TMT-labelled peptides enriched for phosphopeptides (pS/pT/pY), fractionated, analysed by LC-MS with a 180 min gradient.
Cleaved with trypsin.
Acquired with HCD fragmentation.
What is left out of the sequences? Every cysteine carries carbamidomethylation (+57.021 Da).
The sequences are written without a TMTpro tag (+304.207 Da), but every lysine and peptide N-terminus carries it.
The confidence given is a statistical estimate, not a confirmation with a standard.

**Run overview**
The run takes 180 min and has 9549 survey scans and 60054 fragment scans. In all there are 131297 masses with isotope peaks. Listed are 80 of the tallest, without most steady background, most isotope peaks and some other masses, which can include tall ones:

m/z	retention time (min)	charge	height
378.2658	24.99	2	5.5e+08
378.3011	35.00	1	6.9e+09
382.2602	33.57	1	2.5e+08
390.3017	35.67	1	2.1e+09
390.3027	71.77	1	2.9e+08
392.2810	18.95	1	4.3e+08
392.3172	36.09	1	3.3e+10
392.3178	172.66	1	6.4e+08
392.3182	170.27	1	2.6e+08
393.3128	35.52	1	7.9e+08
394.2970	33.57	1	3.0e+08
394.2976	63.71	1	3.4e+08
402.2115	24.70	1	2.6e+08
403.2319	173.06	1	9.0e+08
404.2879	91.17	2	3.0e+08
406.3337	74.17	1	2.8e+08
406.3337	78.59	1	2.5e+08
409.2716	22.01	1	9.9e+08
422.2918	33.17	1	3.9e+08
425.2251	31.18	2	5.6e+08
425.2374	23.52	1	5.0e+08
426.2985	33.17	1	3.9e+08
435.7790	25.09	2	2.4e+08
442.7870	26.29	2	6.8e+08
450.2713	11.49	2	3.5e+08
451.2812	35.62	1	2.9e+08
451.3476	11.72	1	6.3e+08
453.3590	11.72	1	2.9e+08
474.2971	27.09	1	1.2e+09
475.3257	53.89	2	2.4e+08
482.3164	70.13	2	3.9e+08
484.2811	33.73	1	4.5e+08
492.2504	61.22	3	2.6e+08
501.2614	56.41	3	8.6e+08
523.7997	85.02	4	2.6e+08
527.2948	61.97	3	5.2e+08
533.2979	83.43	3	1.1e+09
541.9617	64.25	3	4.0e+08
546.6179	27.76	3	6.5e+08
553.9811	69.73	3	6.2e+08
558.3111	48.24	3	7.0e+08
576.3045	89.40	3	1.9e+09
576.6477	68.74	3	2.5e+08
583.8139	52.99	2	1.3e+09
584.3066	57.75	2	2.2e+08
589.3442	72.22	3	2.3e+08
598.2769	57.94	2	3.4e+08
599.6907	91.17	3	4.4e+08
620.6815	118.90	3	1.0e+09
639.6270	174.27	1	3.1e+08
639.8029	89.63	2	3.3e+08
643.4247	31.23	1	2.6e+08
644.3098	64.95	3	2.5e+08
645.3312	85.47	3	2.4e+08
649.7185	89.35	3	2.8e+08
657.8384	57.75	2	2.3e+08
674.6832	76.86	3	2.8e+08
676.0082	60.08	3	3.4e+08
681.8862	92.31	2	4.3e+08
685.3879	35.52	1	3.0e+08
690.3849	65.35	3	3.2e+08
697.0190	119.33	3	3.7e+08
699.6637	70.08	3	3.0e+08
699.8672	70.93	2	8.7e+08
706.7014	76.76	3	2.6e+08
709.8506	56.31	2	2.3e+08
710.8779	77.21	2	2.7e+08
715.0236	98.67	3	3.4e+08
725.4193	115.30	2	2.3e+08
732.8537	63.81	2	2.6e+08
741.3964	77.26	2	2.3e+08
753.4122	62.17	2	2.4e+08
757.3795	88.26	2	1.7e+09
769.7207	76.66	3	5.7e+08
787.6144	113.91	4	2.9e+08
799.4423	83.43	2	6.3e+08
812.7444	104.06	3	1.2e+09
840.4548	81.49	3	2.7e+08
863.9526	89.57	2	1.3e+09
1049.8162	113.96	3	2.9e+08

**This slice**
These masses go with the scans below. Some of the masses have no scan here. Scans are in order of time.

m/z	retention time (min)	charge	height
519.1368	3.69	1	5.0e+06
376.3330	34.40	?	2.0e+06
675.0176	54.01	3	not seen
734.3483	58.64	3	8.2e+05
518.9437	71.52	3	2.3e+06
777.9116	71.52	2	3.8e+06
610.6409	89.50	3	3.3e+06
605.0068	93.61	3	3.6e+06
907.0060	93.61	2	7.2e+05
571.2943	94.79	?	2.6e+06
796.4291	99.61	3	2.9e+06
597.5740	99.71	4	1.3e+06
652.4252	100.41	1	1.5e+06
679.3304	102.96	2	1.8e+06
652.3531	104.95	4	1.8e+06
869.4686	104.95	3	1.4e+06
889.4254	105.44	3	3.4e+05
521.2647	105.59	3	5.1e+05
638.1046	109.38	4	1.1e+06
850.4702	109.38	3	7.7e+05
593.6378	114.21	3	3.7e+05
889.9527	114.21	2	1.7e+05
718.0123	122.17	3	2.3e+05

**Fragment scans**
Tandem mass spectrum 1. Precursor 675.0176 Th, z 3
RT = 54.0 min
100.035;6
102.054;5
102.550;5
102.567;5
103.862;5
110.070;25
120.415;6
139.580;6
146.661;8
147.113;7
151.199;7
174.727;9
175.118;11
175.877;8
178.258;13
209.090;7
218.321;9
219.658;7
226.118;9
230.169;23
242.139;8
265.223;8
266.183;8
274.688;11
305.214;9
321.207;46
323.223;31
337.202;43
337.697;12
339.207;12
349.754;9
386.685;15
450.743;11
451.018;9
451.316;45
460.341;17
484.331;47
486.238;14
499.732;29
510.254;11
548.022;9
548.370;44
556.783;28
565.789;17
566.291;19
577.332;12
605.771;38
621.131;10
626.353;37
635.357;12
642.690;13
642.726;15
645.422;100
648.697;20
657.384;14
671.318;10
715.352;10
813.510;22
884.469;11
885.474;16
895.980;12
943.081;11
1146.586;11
Top candidate: SGRS(+79.97)PEPDPAPPK, probability 90%; alternatively S(+79.97)GRSPEPDPAPPK, probability 10%
Too few site-determining ions to place the modification firmly.
Annotated peaks, taking the likeliest candidate:
451.316 y1 +K
548.370 y2 +P
274.688 y2 2+
645.422 y3 +P
813.510 y5 +PA
386.685 b4 2+
499.732 b6 2+ +PE
605.771 b8 2+ +PD
337.697 b4-H3PO4 2+
450.743 b6-H3PO4 2+
556.783 b8-H3PO4 2+
102.054 immonium E
305.214 intact tag

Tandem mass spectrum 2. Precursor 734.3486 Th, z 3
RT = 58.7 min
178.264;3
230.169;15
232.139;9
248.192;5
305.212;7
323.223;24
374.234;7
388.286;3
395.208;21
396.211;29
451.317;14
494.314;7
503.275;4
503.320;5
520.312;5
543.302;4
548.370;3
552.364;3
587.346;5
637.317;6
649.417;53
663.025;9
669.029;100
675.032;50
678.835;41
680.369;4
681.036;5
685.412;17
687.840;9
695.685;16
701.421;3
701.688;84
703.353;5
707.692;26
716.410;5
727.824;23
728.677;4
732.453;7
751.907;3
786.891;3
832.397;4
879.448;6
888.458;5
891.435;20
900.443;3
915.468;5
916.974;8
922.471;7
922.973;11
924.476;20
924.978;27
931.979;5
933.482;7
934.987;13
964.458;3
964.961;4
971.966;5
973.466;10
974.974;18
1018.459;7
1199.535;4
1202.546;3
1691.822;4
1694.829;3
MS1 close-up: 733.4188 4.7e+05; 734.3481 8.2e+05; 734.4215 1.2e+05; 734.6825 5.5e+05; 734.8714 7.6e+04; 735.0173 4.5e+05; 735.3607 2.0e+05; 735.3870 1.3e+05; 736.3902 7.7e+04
Top candidate: S(+79.97)EAEEGEVRT(+79.97)PTK, probability 98%
Annotated peaks:
451.317 y1 +K
552.364 y2 +T
649.417 y3 +P
543.302 y6 2+ +VRT(+79.97)
732.453 y4-H3PO4
494.314 y6-H3PO4 2+
587.346 y8-H3PO4 2+
751.907 y11-H3PO4 2+
503.275 b2-H3PO4
703.353 b4-H3PO4
832.397 b5-H3PO4
1018.459 b7-H3PO4
637.317 b9-H3PO4 2+
727.824 b10-H3PO4 2+
701.688 precursor-H3PO4 3+
728.677 precursor-NH3 3+
305.212 intact tag

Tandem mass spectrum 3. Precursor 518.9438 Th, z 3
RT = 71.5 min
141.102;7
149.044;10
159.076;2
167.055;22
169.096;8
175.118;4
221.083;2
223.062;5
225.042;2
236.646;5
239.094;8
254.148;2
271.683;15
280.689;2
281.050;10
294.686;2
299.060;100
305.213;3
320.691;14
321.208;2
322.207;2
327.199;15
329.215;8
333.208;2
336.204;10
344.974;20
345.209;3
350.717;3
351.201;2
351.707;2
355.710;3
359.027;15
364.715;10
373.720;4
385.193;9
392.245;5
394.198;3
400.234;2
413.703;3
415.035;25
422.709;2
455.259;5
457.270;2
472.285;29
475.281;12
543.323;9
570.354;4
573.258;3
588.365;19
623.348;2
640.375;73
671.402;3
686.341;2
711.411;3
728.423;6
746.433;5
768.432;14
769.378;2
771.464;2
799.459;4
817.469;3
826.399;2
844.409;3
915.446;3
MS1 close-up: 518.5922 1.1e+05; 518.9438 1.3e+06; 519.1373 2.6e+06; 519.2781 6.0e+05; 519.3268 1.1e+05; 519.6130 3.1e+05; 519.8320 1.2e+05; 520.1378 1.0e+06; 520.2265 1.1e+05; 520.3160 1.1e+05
Top candidate: ST(+79.97)LTGAPAPTVR, probability 95%
Annotated peaks:
175.118 y1 +R
472.285 y4 +PTV
236.646 y4 2+
543.323 y5 +A
640.375 y6 +P
320.691 y6 2+
711.411 y7 +A
768.432 y8 +G
392.245 b1 +S
573.258 b2 +T(+79.97)
686.341 b3 +L
844.409 b5 +TG
915.446 b6 +A
455.259 y4-NH3
623.348 y6-NH3
475.281 b2-H3PO4
588.365 b3-H3PO4
769.378 b4-H2O
746.433 b5-H3PO4
826.399 b5-H2O
817.469 b6-H3PO4
305.213 intact tag

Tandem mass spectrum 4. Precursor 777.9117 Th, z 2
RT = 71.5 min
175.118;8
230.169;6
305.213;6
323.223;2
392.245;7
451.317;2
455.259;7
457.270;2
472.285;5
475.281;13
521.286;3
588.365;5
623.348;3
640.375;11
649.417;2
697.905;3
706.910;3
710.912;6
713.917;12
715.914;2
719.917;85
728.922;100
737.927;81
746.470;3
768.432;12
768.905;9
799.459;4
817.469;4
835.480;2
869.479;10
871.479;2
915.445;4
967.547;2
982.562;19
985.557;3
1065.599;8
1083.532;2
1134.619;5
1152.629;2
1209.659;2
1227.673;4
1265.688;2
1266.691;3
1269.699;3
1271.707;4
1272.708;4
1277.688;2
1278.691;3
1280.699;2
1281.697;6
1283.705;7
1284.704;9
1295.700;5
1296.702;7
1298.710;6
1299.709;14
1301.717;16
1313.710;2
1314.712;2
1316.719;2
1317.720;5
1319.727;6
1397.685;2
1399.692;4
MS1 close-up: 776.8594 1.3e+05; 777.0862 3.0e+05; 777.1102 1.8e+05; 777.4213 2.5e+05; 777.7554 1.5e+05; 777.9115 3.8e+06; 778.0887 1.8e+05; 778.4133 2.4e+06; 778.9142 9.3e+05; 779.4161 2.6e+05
The same neutral mass as scan 3, in a different charge state and at about the same time. Recurring here: that scan's b1, b6, y1, y4, y6 and y8.
Top candidate: ST(+79.97)LTGAPAPTVR, probability 98%
Annotated peaks:
175.118 y1 +R
472.285 y4 +PTV
640.375 y6 +PA
768.432 y8 +GA
869.479 y9 +T
982.562 y10 +L
392.245 b1 +S
915.445 b6
1083.532 b8 +PA
455.259 y4-NH3
623.348 y6-NH3
1065.599 y11-H3PO4
475.281 b2-H3PO4
588.365 b3-H3PO4
817.469 b6-H3PO4
985.557 b8-H3PO4
728.922 precursor-H3PO4 2+
768.905 precursor-H2O 2+
305.213 intact tag

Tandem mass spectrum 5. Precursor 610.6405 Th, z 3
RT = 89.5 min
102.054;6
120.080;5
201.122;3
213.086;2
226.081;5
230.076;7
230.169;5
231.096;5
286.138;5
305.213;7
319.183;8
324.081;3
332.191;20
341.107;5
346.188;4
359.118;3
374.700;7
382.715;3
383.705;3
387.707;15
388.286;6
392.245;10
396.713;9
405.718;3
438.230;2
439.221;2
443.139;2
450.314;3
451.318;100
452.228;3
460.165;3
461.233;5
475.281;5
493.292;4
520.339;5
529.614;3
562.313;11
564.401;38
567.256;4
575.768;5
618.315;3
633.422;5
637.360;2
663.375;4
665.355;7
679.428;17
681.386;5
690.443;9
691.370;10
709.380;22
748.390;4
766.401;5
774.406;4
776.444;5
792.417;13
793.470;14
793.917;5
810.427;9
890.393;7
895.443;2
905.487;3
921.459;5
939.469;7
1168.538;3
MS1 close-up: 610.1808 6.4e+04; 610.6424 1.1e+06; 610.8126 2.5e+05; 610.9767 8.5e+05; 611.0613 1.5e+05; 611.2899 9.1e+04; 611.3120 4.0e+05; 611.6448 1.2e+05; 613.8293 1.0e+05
Top candidate: STS(+79.97)FTENDLK, probability 95%
Annotated peaks:
451.318 y1 +K
564.401 y2 +L
679.428 y3 +D
793.470 y4 +N
392.245 b1 +S
493.292 b2 +T
776.444 y4-NH3
905.487 y5-NH3
475.281 b2-H2O
562.313 b3-H3PO4
709.380 b4-H3PO4
810.427 b5-H3PO4
890.393 b5-H2O
939.469 b6-H3PO4
1168.538 b8-H3PO4
213.086 internal-TE-H2O
230.076 internal-ND
231.096 internal-TE
341.107 internal-END-H2O
359.118 internal-END
460.165 internal-TEND
102.054 immonium E
120.080 immonium F
305.213 intact tag

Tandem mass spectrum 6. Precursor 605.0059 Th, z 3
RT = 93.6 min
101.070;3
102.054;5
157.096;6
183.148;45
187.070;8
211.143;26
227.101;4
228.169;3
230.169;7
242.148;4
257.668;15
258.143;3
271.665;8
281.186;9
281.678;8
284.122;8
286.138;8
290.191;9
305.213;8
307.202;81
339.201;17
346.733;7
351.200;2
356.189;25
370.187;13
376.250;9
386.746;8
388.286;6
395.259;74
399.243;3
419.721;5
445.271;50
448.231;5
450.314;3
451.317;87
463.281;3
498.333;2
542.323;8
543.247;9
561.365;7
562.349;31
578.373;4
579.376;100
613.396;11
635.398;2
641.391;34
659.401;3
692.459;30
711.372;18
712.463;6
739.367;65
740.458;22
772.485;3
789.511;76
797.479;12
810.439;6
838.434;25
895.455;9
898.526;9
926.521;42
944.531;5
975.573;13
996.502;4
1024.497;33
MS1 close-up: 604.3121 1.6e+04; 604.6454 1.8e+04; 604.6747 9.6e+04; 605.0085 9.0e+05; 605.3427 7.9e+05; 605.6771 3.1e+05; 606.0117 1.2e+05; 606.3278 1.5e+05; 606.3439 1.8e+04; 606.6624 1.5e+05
Top candidate: AS(+79.97)PVVGEPLQK, probability 99%
Annotated peaks:
451.317 y1 +K
579.376 y2 +Q
290.191 y2 2+
692.459 y3 +L
346.733 y3 2+
789.511 y4 +P
395.259 y4 2+
975.573 y6 +GE
376.250 b1 +A
543.247 b2 +S(+79.97)
739.367 b4 +PV
838.434 b5 +V
895.455 b6 +G
1024.497 b7 +E
561.365 y2-H2O
562.349 y2-NH3
281.678 y2-NH3 2+
772.485 y4-NH3
386.746 y4-NH3 2+
445.271 b2-H3PO4
542.323 b3-H3PO4
641.391 b4-H3PO4
740.458 b5-H3PO4
797.479 b6-H3PO4
926.521 b7-H3PO4
711.372 a4
810.439 a5
996.502 a7
157.096 internal-VG
183.148 internal-PL-CO
187.070 internal-GE
211.143 internal-PL
227.101 internal-EP
242.148 internal-LQ
284.122 internal-GEP
286.138 internal-VGE
339.201 internal-PLQ
101.070 immonium Q
102.054 immonium E
305.213 intact tag

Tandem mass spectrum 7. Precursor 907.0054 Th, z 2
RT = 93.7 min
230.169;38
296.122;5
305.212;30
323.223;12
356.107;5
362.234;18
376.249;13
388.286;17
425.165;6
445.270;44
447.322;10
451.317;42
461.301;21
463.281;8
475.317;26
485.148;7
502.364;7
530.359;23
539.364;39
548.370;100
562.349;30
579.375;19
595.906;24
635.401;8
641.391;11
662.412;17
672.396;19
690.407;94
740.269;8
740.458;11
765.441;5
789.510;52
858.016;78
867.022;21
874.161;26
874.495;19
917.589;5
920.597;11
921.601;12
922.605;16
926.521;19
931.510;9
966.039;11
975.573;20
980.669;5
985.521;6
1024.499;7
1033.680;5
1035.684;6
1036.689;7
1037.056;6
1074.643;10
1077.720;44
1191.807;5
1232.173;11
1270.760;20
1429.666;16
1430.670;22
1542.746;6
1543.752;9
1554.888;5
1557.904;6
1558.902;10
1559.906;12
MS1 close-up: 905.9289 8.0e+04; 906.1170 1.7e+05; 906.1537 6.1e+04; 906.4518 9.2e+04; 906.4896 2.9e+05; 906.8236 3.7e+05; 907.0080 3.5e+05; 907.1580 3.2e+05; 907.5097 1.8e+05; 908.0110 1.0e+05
The same neutral mass as scan 6, at another charge and at about the same time. Shared peaks include that scan's b1, b7, y1, y2, y4 and y6.
Top candidate: AS(+79.97)PVVGEPLQK, probability 95%
Annotated peaks:
451.317 y1 +K
579.375 y2 +Q
789.510 y4 +PL
975.573 y6 +GE
1074.643 y7 +V
1270.760 y9 +PV
376.249 b1 +A
1024.499 b7
562.349 y2-NH3
445.270 b2-H3PO4
641.391 b4-H3PO4
740.458 b5-H3PO4
926.521 b7-H3PO4
858.016 precursor-H3PO4 2+
305.212 intact tag

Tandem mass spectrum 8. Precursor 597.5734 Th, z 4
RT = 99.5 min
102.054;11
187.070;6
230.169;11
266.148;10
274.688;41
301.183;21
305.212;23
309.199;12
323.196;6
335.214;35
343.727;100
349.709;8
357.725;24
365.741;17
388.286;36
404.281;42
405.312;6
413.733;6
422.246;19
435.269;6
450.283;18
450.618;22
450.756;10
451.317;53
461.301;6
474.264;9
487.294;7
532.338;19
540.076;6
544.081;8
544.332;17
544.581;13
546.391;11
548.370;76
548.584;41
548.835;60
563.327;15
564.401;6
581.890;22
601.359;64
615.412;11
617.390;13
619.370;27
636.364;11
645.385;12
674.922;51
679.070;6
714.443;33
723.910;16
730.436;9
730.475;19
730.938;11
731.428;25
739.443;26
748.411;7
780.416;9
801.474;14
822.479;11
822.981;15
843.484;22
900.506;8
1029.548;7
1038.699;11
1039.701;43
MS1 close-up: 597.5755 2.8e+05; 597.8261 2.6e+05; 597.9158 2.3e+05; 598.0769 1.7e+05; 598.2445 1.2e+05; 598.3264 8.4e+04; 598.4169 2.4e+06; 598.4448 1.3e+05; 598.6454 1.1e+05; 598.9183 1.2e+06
Top candidate: VQS(+79.97)LEGEKLS(+79.97)PK, probability 98%
Annotated peaks:
451.317 y1 +K
548.370 y2 +P
274.688 y2 2+
723.910 y7 2+
404.281 b1 +V
532.338 b2 +Q
780.416 b8 2+
617.390 y3-H3PO4
309.199 y3-H3PO4 2+
730.475 y4-H3PO4
365.741 y4-H3PO4 2+
581.890 y5-H3PO4 2+
674.922 y7-H3PO4 2+
739.443 y8-H3PO4 2+
601.359 b3-H3PO4
714.443 b4-H3PO4
843.484 b5-H3PO4
900.506 b6-H3PO4
1029.548 b7-H3PO4
731.428 b8-H3PO4 2+
187.070 internal-EG
546.391 internal-KL
619.370 internal-GEK
748.411 internal-EGEK
102.054 immonium E
305.212 intact tag

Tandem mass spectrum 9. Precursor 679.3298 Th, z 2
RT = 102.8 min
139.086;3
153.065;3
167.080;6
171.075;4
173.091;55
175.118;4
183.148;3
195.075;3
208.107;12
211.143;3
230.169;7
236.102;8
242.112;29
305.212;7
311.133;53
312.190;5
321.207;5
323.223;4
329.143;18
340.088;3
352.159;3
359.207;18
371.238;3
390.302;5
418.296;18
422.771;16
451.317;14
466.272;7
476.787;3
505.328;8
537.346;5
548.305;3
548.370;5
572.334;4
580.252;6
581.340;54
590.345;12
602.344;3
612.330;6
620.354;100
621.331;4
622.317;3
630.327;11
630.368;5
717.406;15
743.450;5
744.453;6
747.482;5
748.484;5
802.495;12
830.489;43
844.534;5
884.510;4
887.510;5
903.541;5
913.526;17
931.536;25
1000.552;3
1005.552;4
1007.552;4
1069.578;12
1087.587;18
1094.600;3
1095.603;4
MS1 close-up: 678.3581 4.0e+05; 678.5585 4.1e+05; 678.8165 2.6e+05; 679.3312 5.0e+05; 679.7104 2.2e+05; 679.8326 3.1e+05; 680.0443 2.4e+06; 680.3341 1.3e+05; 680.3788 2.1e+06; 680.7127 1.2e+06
Top candidate: ISDPLTSS(+79.97)PG, probability 99%
Annotated peaks:
173.091 y2 +PG
340.088 y3 +S(+79.97)
418.296 b1 +I
505.328 b2 +S
620.354 b3 +D
717.406 b4 +P
830.489 b5 +L
931.536 b6 +T
242.112 y3-H3PO4
329.143 y4-H3PO4
602.344 b3-H2O
913.526 b6-H2O
1000.552 b7-H2O
1087.587 b8-H3PO4
390.302 a1
802.495 a5
903.541 a6
183.148 internal-PL-CO
211.143 internal-PL
312.190 internal-PLT
305.212 intact tag

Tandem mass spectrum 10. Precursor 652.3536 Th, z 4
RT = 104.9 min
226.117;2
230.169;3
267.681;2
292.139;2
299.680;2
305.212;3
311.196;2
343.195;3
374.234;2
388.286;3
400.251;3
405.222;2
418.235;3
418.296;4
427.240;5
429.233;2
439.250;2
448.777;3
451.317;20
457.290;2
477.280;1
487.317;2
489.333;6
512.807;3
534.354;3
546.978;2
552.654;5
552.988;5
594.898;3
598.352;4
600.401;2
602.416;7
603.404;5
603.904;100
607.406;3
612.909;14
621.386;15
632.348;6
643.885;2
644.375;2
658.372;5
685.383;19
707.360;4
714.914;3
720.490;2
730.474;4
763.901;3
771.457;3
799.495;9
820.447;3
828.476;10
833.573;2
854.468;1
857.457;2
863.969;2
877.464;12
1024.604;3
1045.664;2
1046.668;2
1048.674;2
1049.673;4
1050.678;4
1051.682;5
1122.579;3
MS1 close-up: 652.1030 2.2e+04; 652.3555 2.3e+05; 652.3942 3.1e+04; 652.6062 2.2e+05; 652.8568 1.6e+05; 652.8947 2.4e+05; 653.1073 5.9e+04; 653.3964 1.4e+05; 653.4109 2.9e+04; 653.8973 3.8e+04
Top candidate: IALQS(+79.97)PQPGHIINPASM(+15.99)K, probability 99%
Annotated peaks:
451.317 y1 +K
598.352 y2 +M(+15.99)
299.680 y2 2+
685.383 y3 +S
343.195 y3 2+
427.240 y5 2+ +PA
418.296 b1 +I
489.333 b2 +A
602.416 b3 +L
730.474 b4 +Q
1122.579 b7 +S(+79.97)PQ
707.360 b10 2+ +PGH
763.901 b11 2+ +I
820.447 b12 2+ +I
877.464 b13 2+ +N
534.354 y2-CH4SO
267.681 y2-CH4SO 2+
621.386 y3-CH4SO
311.196 y3-CH4SO 2+
418.235 y5-H2O 2+
799.495 b5-H3PO4
1024.604 b7-H3PO4
658.372 b10-H3PO4 2+
714.914 b11-H3PO4 2+
771.457 b12-H3PO4 2+
828.476 b13-H3PO4 2+
292.139 internal-PGH
405.222 internal-PGHI
632.348 internal-PGHIIN
305.212 intact tag

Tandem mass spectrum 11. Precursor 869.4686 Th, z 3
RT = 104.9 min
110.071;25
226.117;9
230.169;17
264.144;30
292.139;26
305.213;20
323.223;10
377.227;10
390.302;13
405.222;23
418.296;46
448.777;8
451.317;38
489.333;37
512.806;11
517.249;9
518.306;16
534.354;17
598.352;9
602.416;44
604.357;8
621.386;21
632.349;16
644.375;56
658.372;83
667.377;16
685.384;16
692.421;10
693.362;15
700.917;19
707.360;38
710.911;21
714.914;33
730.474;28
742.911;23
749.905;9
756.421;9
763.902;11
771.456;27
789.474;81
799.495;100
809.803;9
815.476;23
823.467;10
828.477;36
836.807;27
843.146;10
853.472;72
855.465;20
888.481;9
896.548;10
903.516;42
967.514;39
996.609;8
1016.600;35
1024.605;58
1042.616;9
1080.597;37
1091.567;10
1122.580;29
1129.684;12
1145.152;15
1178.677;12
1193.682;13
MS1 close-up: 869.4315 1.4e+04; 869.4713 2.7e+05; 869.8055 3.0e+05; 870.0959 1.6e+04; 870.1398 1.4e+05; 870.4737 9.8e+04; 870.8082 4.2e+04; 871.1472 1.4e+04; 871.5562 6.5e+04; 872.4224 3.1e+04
The same neutral mass as scan 10, at another charge and at about the same time. The peaks in common include that scan's b3, b4, b7, b10 2+, b11 2+, y1, y2 and y3.
Top candidate: IALQS(+79.97)PQPGHIINPASM(+15.99)K, probability 99%
Annotated peaks:
451.317 y1 +K
598.352 y2 +M(+15.99)
685.384 y3 +S
756.421 y4 +A
853.472 y5 +P
967.514 y6 +N
1080.597 y7 +I
1193.682 y8 +I
742.911 y11 2+ +PGH
855.465 y13 2+ +PQ
418.296 b1 +I
489.333 b2 +A
602.416 b3 +L
730.474 b4 +Q
1122.580 b7 +S(+79.97)PQ
707.360 b10 2+ +PGH
763.902 b11 2+ +I
534.354 y2-CH4SO
621.386 y3-CH4SO
667.377 y3-H2O
692.421 y4-CH4SO
789.474 y5-CH4SO
903.516 y6-CH4SO
1016.600 y7-CH4SO
1129.684 y8-CH4SO
710.911 y11-CH4SO 2+
823.467 y13-CH4SO 2+
799.495 b5-H3PO4
896.548 b6-H3PO4
1024.605 b7-H3PO4
1178.677 b9-H3PO4
658.372 b10-H3PO4 2+
714.914 b11-H3PO4 2+
771.456 b12-H3PO4 2+
828.477 b13-H3PO4 2+
390.302 a1
836.807 precursor-H3PO4 3+
226.117 internal-PQ
292.139 internal-PGH
405.222 internal-PGHI
517.249 internal-PQPGH
518.306 internal-PGHII
632.349 internal-PGHIIN
110.071 immonium H
305.213 intact tag

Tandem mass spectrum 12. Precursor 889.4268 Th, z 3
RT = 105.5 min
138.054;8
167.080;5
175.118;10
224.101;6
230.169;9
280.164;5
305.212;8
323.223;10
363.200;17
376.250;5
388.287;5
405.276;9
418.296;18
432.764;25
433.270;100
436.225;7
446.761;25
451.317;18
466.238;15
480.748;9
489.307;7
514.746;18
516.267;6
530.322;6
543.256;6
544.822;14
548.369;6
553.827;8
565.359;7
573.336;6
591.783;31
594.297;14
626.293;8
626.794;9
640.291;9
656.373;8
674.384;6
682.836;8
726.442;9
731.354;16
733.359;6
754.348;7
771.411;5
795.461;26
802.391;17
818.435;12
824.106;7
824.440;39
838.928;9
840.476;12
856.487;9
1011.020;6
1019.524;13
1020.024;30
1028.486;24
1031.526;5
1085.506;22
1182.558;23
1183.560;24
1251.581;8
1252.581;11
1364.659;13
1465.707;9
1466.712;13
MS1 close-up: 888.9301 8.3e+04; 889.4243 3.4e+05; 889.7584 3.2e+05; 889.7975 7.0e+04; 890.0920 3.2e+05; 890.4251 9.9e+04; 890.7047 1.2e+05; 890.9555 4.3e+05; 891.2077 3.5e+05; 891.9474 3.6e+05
Top candidate: QPPVS(+79.97)PLTLS(+79.97)PGPEAHQGFSR, probability 99%
Annotated peaks:
175.118 y1 +R
466.238 y4 +GFS
594.297 y5 +Q
731.354 y6 +H
802.391 y7 +A
1028.486 y9 +PE
514.746 y9 2+
1085.506 y10 +G
543.256 y10 2+
1182.558 y11 +P
591.783 y11 2+
433.270 b1 +Q
530.322 b2 +P
726.442 b4 +PV
1251.581 y12-H3PO4
626.293 y12-H3PO4 2+
1364.659 y13-H3PO4
682.836 y13-H3PO4 2+
1465.707 y14-H3PO4
733.359 y14-H3PO4 2+
795.461 b5-H3PO4
405.276 a1
305.212 intact tag
626.794 y12-H3PO4 2+ isotope
1183.560 y11 isotope
1252.581 y12-H3PO4 isotope
1466.712 y14-H3PO4 isotope

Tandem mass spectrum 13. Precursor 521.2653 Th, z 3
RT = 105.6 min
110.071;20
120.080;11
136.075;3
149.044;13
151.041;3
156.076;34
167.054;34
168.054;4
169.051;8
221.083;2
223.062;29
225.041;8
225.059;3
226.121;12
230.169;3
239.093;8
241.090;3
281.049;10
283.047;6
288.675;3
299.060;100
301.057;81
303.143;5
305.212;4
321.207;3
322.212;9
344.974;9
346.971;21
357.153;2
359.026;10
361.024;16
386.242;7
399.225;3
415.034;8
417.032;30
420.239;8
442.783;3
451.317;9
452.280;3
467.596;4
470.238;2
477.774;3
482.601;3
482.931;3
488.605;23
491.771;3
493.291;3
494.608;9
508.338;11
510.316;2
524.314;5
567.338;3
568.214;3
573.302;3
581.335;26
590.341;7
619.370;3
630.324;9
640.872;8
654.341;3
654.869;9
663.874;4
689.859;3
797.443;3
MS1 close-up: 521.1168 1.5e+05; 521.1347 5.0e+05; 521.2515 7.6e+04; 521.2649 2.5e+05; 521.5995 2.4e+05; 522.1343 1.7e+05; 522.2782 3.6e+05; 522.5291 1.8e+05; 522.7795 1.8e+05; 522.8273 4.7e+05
Top candidate: RLS(+79.97)QLYNFH, probability 95%
Annotated peaks:
156.076 y1 +H
303.143 y2 +F
491.771 b5 2+
573.302 b6 2+ +Y
630.324 b7 2+ +N
322.212 b3-H3PO4 2+
386.242 b4-H3PO4 2+
442.783 b5-H3PO4 2+
524.314 b6-H3PO4 2+
581.335 b7-H3PO4 2+
654.869 b8-H3PO4 2+
488.605 precursor-H3PO4 3+
110.071 immonium H
120.080 immonium F
136.075 immonium Y
305.212 intact tag

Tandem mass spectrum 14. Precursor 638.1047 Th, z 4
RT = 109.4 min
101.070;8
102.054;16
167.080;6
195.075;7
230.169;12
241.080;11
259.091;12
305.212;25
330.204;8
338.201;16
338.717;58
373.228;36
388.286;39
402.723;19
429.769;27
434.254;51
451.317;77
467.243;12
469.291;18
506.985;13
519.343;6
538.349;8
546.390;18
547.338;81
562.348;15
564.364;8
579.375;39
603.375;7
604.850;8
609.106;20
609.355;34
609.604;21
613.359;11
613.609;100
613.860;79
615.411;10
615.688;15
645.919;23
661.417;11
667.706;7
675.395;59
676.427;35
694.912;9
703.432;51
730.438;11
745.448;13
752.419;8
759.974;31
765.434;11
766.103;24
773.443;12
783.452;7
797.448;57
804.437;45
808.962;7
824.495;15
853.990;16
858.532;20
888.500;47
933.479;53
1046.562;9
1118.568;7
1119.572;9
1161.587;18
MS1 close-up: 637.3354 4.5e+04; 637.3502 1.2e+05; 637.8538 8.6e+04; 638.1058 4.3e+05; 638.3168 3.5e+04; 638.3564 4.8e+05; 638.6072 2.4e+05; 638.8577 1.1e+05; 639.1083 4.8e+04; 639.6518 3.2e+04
Top candidate: EIQEELDKLS(+79.97)PQK, probability 99%
Annotated peaks:
451.317 y1 +K
579.375 y2 +Q
676.427 y3 +P
338.717 y3 2+
694.912 y6 2+ +KLS(+79.97)
752.419 y7 2+ +D
808.962 y8 2+ +L
434.254 b1 +E
547.338 b2 +I
675.395 b3 +Q
804.437 b4 +E
933.479 b5 +E
1046.562 b6 +L
1161.587 b7 +D
797.448 b8 2+ +K
853.990 b9 2+ +L
562.348 y2-NH3
330.204 y3-NH3 2+
745.448 y4-H3PO4
373.228 y4-H3PO4 2+
858.532 y5-H3PO4
429.769 y5-H3PO4 2+
645.919 y6-H3PO4 2+
703.432 y7-H3PO4 2+
759.974 y8-H3PO4 2+
824.495 y9-H3PO4 2+
888.500 b10-H3PO4 2+
519.343 a2
613.609 precursor-H3PO4 4+
241.080 internal-EE-H2O
259.091 internal-EE
546.390 internal-KL
661.417 internal-LDK
101.070 immonium Q
102.054 immonium E
305.212 intact tag
613.860 precursor-H3PO4 4+ isotope

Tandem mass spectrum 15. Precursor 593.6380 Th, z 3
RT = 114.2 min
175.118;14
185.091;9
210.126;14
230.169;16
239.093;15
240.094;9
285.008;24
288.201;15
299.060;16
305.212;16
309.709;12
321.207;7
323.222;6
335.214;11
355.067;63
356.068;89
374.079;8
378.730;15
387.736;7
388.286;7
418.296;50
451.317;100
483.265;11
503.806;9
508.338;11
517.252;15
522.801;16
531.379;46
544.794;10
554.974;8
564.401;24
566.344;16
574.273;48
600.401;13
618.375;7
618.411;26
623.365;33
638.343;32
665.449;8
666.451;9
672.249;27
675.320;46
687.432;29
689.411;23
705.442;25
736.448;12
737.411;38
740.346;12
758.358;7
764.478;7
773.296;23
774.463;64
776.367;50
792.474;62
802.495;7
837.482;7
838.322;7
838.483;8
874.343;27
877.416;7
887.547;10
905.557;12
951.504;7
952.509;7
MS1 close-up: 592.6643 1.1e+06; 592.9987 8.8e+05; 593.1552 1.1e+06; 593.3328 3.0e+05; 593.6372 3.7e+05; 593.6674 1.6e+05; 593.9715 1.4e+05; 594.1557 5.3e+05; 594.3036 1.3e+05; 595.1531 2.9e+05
Top candidate: LLSSSLTTGCS(+79.97)LR, probability 99%
Annotated peaks:
175.118 y1 +R
288.201 y2 +L
672.249 y5 +GCS(+79.97)
773.296 y6 +T
874.343 y7 +T
418.296 b1 +L
531.379 b2 +L
618.411 b3 +S
705.442 b4 +S
792.474 b5 +S
905.557 b6 +L
517.252 y4-H3PO4
574.273 y5-H3PO4
675.320 y6-H3PO4
776.367 y7-H3PO4
600.401 b3-H2O
687.432 b4-H2O
774.463 b5-H2O
887.547 b6-H2O
764.478 a5
305.212 intact tag

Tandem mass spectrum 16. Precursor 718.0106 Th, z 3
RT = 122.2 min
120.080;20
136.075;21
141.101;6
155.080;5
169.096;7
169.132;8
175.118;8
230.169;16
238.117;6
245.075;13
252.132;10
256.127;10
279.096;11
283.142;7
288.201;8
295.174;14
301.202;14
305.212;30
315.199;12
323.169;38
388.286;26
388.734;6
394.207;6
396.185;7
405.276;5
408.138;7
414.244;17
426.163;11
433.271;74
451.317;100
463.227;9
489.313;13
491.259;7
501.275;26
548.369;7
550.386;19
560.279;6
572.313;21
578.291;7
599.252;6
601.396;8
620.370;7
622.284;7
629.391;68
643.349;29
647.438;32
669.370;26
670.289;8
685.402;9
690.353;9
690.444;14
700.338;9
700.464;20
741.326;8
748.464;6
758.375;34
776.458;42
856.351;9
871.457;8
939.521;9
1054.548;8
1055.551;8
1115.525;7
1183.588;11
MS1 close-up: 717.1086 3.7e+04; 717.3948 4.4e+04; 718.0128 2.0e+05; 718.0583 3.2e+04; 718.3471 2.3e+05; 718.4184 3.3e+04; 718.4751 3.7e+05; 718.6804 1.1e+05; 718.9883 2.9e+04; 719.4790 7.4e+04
Top candidate: QPVFYDELDAASGS(+79.97)LR, probability 95%
Annotated peaks:
175.118 y1 +R
288.201 y2 +L
599.252 y5 +SGS(+79.97)
670.289 y6 +A
741.326 y7 +A
856.351 y8 +D
433.271 b1 +Q
629.391 b3 +PV
776.458 b4 +F
939.521 b5 +Y
1054.548 b6 +D
1183.588 b7 +E
414.244 y4-H3PO4
501.275 y5-H3PO4
572.313 y6-H3PO4
643.349 y7-H3PO4
758.375 y8-H3PO4
871.457 y9-H3PO4
1115.525 y11-H3PO4
405.276 a1
601.396 a3
748.464 a4
245.075 internal-DE
279.096 internal-YD
408.138 internal-YDE
426.163 internal-FYD
622.284 internal-PVFYD
120.080 immonium F
136.075 immonium Y
305.212 intact tag
1055.551 b6 isotope

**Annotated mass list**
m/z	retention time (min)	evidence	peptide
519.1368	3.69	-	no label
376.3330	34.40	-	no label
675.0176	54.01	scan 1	SGRS(+79.97)PEPDPAPPK (site uncertain)
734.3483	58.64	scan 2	S(+79.97)EAEEGEVRT(+79.97)PTK
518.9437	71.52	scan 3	ST(+79.97)LTGAPAPTVR
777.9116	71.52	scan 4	ST(+79.97)LTGAPAPTVR
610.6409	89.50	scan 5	STS(+79.97)FTENDLK
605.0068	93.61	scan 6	AS(+79.97)PVVGEPLQK
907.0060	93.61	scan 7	AS(+79.97)PVVGEPLQK
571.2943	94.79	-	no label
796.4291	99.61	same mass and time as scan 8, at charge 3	VQS(+79.97)LEGEKLS(+79.97)PK
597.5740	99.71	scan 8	VQS(+79.97)LEGEKLS(+79.97)PK
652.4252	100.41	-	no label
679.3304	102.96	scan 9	ISDPLTSS(+79.97)PG
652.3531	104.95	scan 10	IALQS(+79.97)PQPGHIINPASM(+15.99)K
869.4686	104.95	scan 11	IALQS(+79.97)PQPGHIINPASM(+15.99)K
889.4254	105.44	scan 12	QPPVS(+79.97)PLTLS(+79.97)PGPEAHQGFSR
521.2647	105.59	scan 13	RLS(+79.97)QLYNFH
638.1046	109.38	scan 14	EIQEELDKLS(+79.97)PQK
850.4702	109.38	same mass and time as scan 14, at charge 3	EIQEELDKLS(+79.97)PQK
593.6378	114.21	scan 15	LLSSSLTTGCS(+79.97)LR
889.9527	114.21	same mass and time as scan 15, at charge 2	LLSSSLTTGCS(+79.97)LR
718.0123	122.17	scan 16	QPVFYDELDAASGS(+79.97)LR